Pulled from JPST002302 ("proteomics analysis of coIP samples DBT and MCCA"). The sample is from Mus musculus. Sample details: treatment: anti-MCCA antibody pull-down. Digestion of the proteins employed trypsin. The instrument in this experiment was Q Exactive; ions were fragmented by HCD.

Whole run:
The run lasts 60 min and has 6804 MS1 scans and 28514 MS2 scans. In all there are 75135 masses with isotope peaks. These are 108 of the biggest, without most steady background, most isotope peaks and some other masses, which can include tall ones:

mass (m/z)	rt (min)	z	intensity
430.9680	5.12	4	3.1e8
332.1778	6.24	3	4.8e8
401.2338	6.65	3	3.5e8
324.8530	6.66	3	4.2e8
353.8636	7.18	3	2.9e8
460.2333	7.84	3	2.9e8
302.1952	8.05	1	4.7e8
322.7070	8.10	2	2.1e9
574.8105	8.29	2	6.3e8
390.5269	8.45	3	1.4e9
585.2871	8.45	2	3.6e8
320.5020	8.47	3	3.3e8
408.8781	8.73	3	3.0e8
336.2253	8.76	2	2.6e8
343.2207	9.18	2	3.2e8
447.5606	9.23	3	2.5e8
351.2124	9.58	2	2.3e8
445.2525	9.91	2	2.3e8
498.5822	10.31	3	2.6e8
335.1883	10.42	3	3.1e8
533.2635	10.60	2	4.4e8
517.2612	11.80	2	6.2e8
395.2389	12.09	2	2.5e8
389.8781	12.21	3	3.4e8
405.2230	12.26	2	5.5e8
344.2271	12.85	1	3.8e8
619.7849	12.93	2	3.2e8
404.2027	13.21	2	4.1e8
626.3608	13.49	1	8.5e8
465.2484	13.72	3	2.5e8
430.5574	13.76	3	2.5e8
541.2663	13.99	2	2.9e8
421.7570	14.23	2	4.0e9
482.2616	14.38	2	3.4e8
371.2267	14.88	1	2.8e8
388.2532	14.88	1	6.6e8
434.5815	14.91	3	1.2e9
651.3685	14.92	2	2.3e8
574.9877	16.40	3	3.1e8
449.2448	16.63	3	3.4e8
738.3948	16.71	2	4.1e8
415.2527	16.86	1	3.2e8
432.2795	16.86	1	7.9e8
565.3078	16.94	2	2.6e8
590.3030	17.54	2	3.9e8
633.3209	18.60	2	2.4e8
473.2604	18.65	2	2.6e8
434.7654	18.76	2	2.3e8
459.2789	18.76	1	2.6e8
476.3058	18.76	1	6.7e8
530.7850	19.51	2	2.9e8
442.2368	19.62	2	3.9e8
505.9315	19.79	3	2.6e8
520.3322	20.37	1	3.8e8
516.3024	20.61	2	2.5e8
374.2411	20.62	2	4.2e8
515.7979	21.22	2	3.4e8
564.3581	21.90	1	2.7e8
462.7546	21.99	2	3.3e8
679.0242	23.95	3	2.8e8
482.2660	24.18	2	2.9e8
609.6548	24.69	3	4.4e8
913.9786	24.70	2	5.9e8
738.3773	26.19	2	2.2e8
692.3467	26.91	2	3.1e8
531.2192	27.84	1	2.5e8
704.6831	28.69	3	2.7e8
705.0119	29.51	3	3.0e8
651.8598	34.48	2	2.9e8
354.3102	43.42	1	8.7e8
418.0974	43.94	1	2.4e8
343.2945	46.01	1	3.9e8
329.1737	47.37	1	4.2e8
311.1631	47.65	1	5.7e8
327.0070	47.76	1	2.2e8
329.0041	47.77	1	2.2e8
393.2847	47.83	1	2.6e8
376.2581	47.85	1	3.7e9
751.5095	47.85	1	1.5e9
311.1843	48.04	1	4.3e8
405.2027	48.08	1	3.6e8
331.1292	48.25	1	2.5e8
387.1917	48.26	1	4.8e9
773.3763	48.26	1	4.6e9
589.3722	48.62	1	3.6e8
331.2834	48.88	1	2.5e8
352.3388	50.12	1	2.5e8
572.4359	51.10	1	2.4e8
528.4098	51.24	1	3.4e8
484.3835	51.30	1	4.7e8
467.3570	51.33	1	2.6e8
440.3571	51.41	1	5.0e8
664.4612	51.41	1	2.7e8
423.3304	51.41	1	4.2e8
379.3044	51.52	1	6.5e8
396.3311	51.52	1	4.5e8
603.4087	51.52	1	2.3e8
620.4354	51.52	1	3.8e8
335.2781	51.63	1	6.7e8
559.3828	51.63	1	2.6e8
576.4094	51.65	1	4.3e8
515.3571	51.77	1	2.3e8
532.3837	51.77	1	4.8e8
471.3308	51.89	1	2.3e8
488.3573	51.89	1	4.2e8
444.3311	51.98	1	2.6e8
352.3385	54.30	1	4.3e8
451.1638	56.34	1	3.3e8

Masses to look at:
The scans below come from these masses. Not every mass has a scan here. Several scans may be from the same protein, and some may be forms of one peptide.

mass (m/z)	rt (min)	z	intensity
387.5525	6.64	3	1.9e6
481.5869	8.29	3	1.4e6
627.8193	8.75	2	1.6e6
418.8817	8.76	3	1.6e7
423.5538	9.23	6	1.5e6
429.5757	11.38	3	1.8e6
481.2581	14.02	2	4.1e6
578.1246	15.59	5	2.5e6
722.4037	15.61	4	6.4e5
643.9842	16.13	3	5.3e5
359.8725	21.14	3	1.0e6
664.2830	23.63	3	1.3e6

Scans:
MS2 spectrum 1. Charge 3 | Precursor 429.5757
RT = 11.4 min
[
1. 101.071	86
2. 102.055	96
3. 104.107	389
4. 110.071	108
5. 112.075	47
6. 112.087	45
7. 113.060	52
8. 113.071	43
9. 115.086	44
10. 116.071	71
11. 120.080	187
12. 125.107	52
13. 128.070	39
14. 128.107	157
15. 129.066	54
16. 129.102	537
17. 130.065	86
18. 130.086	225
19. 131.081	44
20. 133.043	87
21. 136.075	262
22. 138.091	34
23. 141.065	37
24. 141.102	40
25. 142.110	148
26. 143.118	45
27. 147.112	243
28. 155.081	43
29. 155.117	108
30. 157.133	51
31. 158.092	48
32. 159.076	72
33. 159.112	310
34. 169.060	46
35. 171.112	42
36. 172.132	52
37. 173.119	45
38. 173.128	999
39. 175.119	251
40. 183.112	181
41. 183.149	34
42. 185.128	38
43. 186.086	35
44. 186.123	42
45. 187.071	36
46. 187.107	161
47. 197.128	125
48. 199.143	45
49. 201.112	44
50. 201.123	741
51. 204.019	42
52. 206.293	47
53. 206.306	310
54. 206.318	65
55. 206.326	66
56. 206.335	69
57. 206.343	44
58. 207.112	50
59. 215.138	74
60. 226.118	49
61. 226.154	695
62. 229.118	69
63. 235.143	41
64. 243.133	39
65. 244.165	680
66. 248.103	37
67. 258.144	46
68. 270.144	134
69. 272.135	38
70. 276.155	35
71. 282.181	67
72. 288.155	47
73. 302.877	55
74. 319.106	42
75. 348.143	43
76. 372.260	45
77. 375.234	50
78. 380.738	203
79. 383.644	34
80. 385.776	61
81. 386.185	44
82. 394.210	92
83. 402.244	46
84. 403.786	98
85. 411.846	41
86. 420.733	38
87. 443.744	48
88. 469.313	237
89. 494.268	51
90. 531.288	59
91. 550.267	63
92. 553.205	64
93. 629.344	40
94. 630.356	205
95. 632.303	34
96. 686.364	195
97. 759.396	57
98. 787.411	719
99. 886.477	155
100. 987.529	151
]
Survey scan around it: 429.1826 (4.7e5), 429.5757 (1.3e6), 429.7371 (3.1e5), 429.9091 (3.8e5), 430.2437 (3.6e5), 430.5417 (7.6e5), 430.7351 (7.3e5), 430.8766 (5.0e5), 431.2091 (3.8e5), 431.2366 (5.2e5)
Ion assignments: [(147.112, "y1"), (244.165, "y2"), (372.260, "y3"), (469.313, "y4"), (629.344, "y5"), (686.364, "y6"), (787.411, "y7"), (394.210, "y7^2+"), (886.477, "y8"), (443.744, "y8^2+"), (987.529, "y9"), (494.268, "y9^2+"), (201.123, "b2"), (129.102, "y1-H2O"), (130.086, "y1-NH3"), (226.154, "y2-H2O"), (183.112, "b2-H2O"), (282.181, "b3-H2O"), (173.128, "a2"), (258.144, "internal VTG"), (270.144, "internal SVT-H2O"), (288.155, "internal SVT"), (319.106, "internal TGC(+57.02)"), (386.185, "internal C(+57.02)PK"), (133.043, "immonium C(cam)")]
Leading candidate: LSVTVTGC(+57.02)PKPK
Estimated confidence: 99%

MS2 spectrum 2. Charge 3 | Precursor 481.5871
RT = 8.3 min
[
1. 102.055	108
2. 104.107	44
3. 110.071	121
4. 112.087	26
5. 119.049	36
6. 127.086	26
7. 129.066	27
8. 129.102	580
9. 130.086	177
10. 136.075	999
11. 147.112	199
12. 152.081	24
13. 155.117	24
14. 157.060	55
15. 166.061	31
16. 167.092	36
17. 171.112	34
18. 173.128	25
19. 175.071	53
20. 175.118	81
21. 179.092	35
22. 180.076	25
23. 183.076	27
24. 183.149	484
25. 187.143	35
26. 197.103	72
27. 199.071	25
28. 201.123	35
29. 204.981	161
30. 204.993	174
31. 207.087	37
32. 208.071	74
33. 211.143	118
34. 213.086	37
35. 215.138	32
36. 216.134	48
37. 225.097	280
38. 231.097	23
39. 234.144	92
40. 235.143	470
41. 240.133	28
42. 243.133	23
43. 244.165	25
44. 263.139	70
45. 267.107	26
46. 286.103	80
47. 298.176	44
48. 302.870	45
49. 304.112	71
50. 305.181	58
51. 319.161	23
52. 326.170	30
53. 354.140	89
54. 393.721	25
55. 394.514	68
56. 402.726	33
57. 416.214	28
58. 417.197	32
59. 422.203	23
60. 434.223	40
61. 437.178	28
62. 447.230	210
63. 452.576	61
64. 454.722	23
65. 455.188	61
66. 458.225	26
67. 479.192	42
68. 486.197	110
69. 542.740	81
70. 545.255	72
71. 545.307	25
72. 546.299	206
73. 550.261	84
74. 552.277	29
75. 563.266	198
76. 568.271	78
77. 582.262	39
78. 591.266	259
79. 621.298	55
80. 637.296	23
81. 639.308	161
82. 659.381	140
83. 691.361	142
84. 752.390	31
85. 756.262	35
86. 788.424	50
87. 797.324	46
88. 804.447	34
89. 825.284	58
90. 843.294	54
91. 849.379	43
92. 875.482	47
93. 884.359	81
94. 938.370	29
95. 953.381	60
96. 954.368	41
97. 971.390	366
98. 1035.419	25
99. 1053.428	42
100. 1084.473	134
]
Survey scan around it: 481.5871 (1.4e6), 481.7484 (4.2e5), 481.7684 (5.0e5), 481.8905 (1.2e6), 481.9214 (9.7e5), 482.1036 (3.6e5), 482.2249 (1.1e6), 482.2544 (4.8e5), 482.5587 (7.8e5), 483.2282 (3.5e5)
Ion assignments: [(147.112, "y1"), (234.144, "y2"), (305.181, "y3"), (434.223, "y4"), (563.266, "y5"), (691.361, "y6"), (804.447, "y7"), (402.726, "y7^2+"), (875.482, "y8"), (545.307, "y10^2+"), (452.576, "y12^3+"), (225.097, "b2"), (354.140, "b3"), (455.188, "b4"), (568.271, "b5"), (639.308, "b6"), (752.390, "b7"), (129.102, "y1-H2O"), (130.086, "y1-NH3"), (216.134, "y2-H2O"), (416.214, "y4-H2O"), (417.197, "y4-NH3"), (545.255, "y5-H2O"), (393.721, "y7-H2O^2+"), (207.087, "b2-H2O"), (437.178, "b4-H2O"), (550.261, "b5-H2O"), (621.298, "b6-H2O"), (197.103, "a2"), (458.225, "internal KEEA"), (102.055, "immonium E"), (110.071, "immonium H")]
Leading candidate: SHETLAIKEEASK
Estimated confidence: 99%

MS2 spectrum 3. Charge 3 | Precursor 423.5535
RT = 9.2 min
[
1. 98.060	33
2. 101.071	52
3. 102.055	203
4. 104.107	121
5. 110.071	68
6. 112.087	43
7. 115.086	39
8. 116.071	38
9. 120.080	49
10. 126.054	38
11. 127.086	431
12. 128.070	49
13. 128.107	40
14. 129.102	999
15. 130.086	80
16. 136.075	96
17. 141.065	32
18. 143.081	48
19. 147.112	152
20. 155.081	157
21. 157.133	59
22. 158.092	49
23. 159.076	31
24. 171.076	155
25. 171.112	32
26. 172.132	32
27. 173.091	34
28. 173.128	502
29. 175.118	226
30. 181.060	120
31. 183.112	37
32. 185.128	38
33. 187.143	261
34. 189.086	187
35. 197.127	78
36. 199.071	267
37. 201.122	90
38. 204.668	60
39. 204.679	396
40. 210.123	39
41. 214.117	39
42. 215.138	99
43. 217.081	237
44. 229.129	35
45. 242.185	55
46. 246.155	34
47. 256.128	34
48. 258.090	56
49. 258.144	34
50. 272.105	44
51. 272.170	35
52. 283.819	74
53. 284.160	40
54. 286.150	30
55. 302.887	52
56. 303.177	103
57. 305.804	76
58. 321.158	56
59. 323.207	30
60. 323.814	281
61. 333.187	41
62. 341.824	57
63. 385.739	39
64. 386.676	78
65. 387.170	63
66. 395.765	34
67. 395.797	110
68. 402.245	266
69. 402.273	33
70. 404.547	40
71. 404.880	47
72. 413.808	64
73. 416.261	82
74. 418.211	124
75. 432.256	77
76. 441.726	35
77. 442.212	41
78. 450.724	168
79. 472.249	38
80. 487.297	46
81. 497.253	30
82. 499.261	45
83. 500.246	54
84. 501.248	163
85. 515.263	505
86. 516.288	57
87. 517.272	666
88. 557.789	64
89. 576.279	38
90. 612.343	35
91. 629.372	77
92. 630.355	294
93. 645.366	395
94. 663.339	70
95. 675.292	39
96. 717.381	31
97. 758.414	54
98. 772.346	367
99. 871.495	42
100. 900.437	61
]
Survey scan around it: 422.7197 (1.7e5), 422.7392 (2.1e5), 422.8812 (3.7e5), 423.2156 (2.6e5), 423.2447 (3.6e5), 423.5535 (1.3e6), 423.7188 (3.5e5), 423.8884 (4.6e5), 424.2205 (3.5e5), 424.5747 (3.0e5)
Ion assignments: [(147.112, "y1"), (321.158, "y2"), (418.211, "y3"), (515.263, "y4"), (675.292, "y5"), (772.346, "y6"), (386.676, "y6^2+"), (900.437, "y7"), (450.724, "y7^2+"), (557.789, "y9^2+"), (404.547, "y10^3+"), (155.081, "b2"), (256.128, "b3"), (129.102, "y1-H2O"), (130.086, "y1-NH3"), (497.253, "y4-H2O"), (442.212, "y7-NH3^2+"), (127.086, "a2"), (404.880, "y10^3+ isotope")]
Leading candidate: GPTIKPC(+57.02)PPC(+71.04)K
Estimated confidence: 90%

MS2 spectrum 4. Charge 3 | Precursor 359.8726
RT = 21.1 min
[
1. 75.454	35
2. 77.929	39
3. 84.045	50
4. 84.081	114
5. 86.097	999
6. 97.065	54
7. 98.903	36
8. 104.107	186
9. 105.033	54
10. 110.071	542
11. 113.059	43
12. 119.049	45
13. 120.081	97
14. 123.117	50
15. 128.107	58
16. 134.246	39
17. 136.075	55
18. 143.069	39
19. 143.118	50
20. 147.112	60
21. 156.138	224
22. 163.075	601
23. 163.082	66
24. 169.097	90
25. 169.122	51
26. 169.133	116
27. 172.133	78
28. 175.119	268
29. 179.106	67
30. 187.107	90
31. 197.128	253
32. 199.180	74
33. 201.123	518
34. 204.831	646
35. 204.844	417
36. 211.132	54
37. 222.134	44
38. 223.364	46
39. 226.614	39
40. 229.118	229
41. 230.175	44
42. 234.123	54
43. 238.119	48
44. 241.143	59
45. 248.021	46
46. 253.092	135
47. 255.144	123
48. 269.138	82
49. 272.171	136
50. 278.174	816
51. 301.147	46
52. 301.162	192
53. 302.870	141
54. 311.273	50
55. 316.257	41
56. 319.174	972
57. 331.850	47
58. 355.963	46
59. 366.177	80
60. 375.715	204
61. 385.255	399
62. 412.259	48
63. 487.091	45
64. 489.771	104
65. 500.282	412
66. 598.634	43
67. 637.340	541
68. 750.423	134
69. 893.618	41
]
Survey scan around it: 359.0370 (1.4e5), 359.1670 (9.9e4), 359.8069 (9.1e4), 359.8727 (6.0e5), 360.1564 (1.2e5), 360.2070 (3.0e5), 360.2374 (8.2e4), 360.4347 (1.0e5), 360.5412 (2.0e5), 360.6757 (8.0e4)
Ion assignments: [(175.119, "y1"), (272.171, "y2"), (385.255, "y3"), (500.282, "y4"), (637.340, "y5"), (319.174, "y5^2+"), (750.423, "y6"), (375.715, "y6^2+"), (489.771, "y8^2+"), (255.144, "y2-NH3"), (187.107, "a2"), (201.123, "internal DL-CO"), (229.118, "internal DL"), (253.092, "internal HD"), (366.177, "internal IHD"), (86.097, "immonium L/I"), (110.071, "immonium H")]
Leading candidate: VDLIHDLPR
Estimated confidence: 99%

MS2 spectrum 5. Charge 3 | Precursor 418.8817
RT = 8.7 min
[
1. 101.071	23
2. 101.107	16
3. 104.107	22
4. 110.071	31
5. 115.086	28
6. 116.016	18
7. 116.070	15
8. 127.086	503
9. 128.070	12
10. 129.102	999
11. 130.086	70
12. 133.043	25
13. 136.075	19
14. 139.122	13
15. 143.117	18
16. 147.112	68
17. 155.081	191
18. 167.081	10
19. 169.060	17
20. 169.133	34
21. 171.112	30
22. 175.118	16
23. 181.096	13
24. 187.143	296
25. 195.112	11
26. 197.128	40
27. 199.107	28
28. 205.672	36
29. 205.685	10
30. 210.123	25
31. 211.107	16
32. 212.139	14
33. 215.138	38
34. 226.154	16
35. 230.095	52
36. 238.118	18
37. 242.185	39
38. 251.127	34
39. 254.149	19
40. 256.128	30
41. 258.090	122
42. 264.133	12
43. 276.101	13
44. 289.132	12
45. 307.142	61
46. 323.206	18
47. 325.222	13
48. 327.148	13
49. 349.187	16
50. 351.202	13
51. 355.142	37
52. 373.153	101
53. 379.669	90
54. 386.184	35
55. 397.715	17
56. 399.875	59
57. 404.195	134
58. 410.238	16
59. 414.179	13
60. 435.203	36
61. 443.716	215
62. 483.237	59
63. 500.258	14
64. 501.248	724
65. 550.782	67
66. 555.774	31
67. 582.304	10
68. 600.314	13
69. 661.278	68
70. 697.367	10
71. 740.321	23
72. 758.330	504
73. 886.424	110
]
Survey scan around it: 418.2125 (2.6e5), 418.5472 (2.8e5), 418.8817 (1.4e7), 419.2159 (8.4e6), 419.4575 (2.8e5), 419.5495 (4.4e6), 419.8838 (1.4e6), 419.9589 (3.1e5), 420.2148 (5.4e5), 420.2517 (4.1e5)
Against scan 3, the neutral mass is about 14.02 Da lighter. The peaks in common include that scan's b2, b3 and y1. Moved by the same mass: scan 3's y2 to 307.142, y3 to 404.195, y4 to 501.248, y5 to 661.278, y6 to 758.330.
Ion assignments: [(147.112, "y1"), (307.142, "y2"), (404.195, "y3"), (501.248, "y4"), (251.127, "y4^2+"), (661.278, "y5"), (758.330, "y6"), (379.669, "y6^2+"), (886.424, "y7"), (443.716, "y7^2+"), (500.258, "y8^2+"), (550.782, "y9^2+"), (399.875, "y10^3+"), (155.081, "b2"), (256.128, "b3"), (129.102, "y1-H2O"), (130.086, "y1-NH3"), (289.132, "y2-H2O"), (386.184, "y3-H2O"), (483.237, "y4-H2O"), (435.203, "y7-NH3^2+"), (238.118, "b3-H2O"), (351.202, "b4-H2O"), (127.086, "a2"), (171.112, "internal PT-CO"), (181.096, "internal PT-H2O"), (187.143, "internal TI-CO"), (195.112, "internal PP"), (197.128, "internal TI-H2O"), (199.107, "internal PT"), (215.138, "internal TI"), (226.154, "internal KP"), (230.095, "internal PC(+57.02)-CO"), (242.185, "internal IK"), (258.090, "internal PC(+57.02)"), (355.142, "internal PC(+57.02)P"), (697.367, "internal PTIKPC(+57.02)"), (101.107, "immonium K"), (133.043, "immonium C(cam)")]
Leading candidate: GPTIKPC(+57.02)PPC(+57.02)K
Estimated confidence: 99%

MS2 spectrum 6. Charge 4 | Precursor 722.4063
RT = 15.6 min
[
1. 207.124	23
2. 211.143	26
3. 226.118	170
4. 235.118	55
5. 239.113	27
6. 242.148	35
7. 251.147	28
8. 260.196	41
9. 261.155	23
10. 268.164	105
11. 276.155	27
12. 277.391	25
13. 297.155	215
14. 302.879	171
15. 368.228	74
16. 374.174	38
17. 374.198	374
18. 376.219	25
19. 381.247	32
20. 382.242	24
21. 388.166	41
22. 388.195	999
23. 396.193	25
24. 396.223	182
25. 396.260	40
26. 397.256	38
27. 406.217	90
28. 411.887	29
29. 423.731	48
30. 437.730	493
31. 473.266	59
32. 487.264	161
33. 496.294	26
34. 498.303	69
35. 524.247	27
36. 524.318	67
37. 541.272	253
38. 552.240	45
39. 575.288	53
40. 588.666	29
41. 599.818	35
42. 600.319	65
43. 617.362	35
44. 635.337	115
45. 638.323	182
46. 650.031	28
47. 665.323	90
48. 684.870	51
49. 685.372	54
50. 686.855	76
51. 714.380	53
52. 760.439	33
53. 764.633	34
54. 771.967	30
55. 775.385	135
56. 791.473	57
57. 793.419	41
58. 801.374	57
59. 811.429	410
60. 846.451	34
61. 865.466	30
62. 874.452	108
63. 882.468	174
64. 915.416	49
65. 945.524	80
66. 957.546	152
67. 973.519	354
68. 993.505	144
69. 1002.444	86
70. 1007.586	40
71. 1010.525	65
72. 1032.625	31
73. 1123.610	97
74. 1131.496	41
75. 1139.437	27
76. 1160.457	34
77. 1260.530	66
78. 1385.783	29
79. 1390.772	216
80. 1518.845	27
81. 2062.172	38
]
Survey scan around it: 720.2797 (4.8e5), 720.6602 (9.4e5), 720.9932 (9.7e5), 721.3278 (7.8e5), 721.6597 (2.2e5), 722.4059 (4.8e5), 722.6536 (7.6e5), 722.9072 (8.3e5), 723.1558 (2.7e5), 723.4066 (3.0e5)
Ion assignments: [(260.196, "y2"), (397.256, "y3"), (498.303, "y4"), (714.380, "y6"), (811.429, "y7"), (406.217, "y7^2+"), (882.468, "y8"), (1010.525, "y9"), (1123.610, "y10"), (1390.772, "y13"), (957.546, "y18^2+"), (541.272, "b5"), (638.323, "b6"), (775.385, "b7"), (388.195, "b7^2+"), (874.452, "b8"), (437.730, "b8^2+"), (973.519, "b9"), (487.264, "b9^2+"), (599.818, "b11^2+"), (635.337, "b12^2+"), (684.870, "b13^2+"), (588.666, "b17^3+"), (793.419, "y7-H2O"), (993.505, "y9-NH3"), (524.247, "b5-NH3"), (945.524, "a9"), (207.124, "internal PH-CO"), (226.118, "internal PQ"), (235.118, "internal PH"), (239.113, "internal TH"), (242.148, "internal IQ"), (251.147, "internal HI"), (268.164, "internal PAV"), (297.155, "internal PQA"), (381.247, "internal PAVI"), (396.223, "internal VPQA"), (396.260, "internal AVKP"), (524.318, "internal PQAVK"), (552.240, "internal PSETH"), (665.323, "internal PSETHI"), (685.372, "b13^2+ isotope")]
Leading candidate: RPASEPHVVPQAVKPAVIQAPSETHIK
Estimated confidence: 99%

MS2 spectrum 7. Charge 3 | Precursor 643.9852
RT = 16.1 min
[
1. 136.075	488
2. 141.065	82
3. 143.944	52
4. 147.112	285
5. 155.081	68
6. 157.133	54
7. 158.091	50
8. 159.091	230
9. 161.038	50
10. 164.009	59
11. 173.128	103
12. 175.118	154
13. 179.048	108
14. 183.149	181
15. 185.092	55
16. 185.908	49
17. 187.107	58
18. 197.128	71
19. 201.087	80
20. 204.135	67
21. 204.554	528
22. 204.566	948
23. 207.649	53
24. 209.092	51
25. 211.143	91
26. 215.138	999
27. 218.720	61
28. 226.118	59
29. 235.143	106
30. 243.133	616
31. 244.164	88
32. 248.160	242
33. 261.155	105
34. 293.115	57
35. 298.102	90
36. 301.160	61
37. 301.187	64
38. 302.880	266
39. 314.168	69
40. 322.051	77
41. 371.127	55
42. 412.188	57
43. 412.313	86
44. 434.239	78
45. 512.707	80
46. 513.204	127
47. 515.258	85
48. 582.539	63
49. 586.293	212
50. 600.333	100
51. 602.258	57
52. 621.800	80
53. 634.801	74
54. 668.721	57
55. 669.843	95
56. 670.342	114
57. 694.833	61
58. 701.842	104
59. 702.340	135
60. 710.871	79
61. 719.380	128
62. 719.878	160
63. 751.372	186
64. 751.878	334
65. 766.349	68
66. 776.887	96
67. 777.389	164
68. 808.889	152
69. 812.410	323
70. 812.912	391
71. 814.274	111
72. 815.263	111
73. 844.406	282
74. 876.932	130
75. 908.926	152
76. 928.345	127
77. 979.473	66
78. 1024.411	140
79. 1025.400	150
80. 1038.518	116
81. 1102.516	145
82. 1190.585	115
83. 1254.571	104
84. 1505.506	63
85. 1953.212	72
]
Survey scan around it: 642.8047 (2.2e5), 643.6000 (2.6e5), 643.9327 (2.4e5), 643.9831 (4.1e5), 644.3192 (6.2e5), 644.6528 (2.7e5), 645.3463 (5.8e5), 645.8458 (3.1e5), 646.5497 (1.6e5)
Ion assignments: [(147.112, "y1"), (248.160, "y2"), (434.239, "y3"), (1102.516, "y9"), (701.842, "y12^2+"), (751.372, "y13^2+"), (808.889, "y14^2+"), (844.406, "y15^2+"), (908.926, "y16^2+"), (243.133, "b2"), (314.168, "b3"), (1038.518, "y9-CH4SO"), (669.843, "y12-CH4SO^2+"), (719.380, "y13-CH4SO^2+"), (776.887, "y14-CH4SO^2+"), (812.410, "y15-CH4SO^2+"), (876.932, "y16-CH4SO^2+"), (215.138, "a2"), (301.160, "internal SGR"), (159.091, "immonium W"), (670.342, "y12-CH4SO^2+ isotope"), (702.340, "y12^2+ isotope"), (719.878, "y13-CH4SO^2+ isotope"), (751.878, "y13^2+ isotope"), (777.389, "y14-CH4SO^2+ isotope"), (812.912, "y15-CH4SO^2+ isotope")]
Leading candidate: LEADVSGRPPPTM(+15.99)EWTK
Estimated confidence: 55%
Competing matches: LEADVSGRP(+15.99)PPTMEWTK, probability 10%; LEADVSGRPP(+15.99)PTMEWTK, probability 10%

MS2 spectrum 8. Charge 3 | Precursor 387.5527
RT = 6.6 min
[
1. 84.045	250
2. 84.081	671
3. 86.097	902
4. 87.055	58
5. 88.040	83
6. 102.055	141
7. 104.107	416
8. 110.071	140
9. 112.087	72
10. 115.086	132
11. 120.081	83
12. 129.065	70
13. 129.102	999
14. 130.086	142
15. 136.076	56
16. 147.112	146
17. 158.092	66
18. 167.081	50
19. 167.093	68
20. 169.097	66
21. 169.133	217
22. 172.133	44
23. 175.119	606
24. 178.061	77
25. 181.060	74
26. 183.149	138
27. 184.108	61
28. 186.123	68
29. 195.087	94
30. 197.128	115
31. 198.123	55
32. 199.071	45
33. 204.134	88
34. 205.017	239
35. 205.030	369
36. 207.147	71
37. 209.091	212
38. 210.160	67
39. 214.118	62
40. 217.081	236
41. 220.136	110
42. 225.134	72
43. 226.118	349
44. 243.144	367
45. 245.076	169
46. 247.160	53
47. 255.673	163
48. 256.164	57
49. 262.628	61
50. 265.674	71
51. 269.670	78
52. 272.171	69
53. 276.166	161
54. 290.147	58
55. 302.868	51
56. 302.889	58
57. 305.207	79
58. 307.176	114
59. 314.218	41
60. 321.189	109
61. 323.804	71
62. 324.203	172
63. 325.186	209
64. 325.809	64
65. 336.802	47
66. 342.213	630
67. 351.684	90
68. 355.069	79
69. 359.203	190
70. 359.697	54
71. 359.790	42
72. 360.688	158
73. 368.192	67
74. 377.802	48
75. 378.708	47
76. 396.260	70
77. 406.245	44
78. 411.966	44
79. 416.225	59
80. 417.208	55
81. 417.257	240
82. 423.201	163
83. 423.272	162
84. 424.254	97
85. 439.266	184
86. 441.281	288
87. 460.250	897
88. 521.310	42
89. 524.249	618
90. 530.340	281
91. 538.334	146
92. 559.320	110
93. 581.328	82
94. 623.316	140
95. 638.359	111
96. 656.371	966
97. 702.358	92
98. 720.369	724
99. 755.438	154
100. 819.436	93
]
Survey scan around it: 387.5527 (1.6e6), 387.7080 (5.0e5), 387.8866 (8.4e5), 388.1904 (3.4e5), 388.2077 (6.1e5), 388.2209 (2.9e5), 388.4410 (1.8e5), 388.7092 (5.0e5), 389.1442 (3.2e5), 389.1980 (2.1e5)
Ion assignments: [(175.119, "y1"), (276.166, "y2"), (423.201, "y3"), (524.249, "y4"), (262.628, "y4^2+"), (623.316, "y5"), (720.369, "y6"), (360.688, "y6^2+"), (819.436, "y7"), (214.118, "b2"), (342.213, "b3"), (441.281, "b4"), (538.334, "b5"), (269.670, "b5^2+"), (158.092, "y1-NH3"), (359.203, "y3-CH4SO"), (460.250, "y4-CH4SO"), (559.320, "y5-CH4SO"), (656.371, "y6-CH4SO"), (702.358, "y6-H2O"), (351.684, "y6-H2O^2+"), (755.438, "y7-CH4SO"), (324.203, "b3-H2O"), (325.186, "b3-NH3"), (423.272, "b4-H2O"), (424.254, "b4-NH3"), (521.310, "b5-NH3"), (186.123, "a2"), (314.218, "a3"), (439.266, "internal NKVP"), (84.081, "immonium K-NH3"), (87.055, "immonium N"), (112.087, "immonium R-NH3")]
Leading candidate: VNKVPVTM(+15.99)TR
Estimated confidence: 99%

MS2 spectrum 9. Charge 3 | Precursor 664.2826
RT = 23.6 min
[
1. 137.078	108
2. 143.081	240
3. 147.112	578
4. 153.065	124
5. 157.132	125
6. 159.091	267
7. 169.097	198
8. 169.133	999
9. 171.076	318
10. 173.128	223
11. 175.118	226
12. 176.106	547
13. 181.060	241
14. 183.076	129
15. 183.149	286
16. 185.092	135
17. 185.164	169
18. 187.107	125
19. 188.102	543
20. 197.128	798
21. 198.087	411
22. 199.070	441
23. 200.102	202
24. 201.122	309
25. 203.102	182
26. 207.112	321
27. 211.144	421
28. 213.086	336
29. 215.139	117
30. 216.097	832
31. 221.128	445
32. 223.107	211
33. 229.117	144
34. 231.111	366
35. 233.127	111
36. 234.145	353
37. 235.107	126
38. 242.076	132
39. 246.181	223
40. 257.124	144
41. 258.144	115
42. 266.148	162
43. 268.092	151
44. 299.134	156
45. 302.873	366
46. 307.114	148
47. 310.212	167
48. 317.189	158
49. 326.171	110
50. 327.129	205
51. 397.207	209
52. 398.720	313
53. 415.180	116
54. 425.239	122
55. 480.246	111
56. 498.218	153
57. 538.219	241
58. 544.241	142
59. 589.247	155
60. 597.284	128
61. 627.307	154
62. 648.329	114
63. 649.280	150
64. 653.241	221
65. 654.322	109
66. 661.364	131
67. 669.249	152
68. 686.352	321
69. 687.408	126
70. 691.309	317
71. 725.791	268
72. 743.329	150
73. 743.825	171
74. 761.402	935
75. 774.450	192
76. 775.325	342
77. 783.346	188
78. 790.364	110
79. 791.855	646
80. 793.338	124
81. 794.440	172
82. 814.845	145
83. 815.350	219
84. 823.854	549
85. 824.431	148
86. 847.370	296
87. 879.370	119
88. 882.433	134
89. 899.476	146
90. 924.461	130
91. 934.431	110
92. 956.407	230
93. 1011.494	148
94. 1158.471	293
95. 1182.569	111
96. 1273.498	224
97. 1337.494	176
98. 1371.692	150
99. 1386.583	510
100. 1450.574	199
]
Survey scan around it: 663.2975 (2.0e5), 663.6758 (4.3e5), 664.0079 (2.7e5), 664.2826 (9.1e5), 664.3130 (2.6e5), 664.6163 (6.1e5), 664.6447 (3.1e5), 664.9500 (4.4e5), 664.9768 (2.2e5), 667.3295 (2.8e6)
Ion assignments: [(147.112, "y1"), (234.145, "y2"), (397.207, "y3"), (544.241, "y4"), (691.309, "y5"), (1337.494, "y11"), (669.249, "y11^2+"), (1450.574, "y12"), (725.791, "y12^2+"), (775.325, "y13^2+"), (823.854, "y14^2+"), (216.097, "b2"), (480.246, "y4-CH4SO"), (627.307, "y5-CH4SO"), (934.431, "y8-CH4SO"), (1273.498, "y11-CH4SO"), (1386.583, "y12-CH4SO"), (743.329, "y13-CH4SO^2+"), (791.855, "y14-CH4SO^2+"), (814.845, "y14-H2O^2+"), (879.370, "y15-H2O^2+"), (198.087, "b2-H2O"), (199.070, "b2-NH3"), (327.129, "b3-H2O"), (188.102, "a2"), (310.212, "internal PVL"), (326.171, "internal EPV"), (649.280, "internal PVLD(+21.98)SD"), (743.825, "y13-CH4SO^2+ isotope"), (815.350, "y14-H2O^2+ isotope")]
Leading candidate: NTEPVLDSDGSYFM(+15.99)YSK plus a sodium ion in place of a proton (+21.982 Da), site not determined
Estimated confidence: 90%

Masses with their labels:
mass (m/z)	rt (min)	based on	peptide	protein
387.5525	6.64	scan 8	VNKVPVTM(+15.99)TR	Ttn
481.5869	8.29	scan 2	SHETLAIKEEASK	Ttn
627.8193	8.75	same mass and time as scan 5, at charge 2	GPTIKPC(+57.02)PPC(+57.02)K	Ighg2a (or a close relative)
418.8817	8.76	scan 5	GPTIKPC(+57.02)PPC(+57.02)K	Ighg2a (or a close relative)
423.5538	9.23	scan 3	GPTIKPC(+57.02)PPC(+71.04)K	Ighg2a (or a close relative)
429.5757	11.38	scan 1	LSVTVTGC(+57.02)PKPK	Ttn
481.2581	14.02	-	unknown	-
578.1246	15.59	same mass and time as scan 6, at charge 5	RPASEPHVVPQAVKPAVIQAPSETHIK	Ttn
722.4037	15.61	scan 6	RPASEPHVVPQAVKPAVIQAPSETHIK	Ttn
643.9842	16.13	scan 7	LEADVSGRPPPTM(+15.99)EWTK (uncertain)	Ttn, if the peptide is right
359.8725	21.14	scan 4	VDLIHDLPR	Ttn
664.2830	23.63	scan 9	NTEPVLDSDGSYFM(+15.99)YSK + a sodium ion in place of a proton (+21.982 Da) (site open)	Ighg2a (or a close relative)

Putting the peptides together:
- Scans 1, 2, 4, 6 and 8: 5 peptides of Titin (Ttn, A2ASS6). These scans cover residues 753-779, 3528-3539, 19744-19752, 31770-31779 and 34778-34790 of its 35213 residues. Scan 7 may belong here too.
- Scans 3, 5 and 9: 2 peptides of Immunoglobulin heavy constant gamma 2A (Ighg2a, P01865). These scans cover residues 100-110 and 275-291 of its 398 residues. Each could also come from a close relative.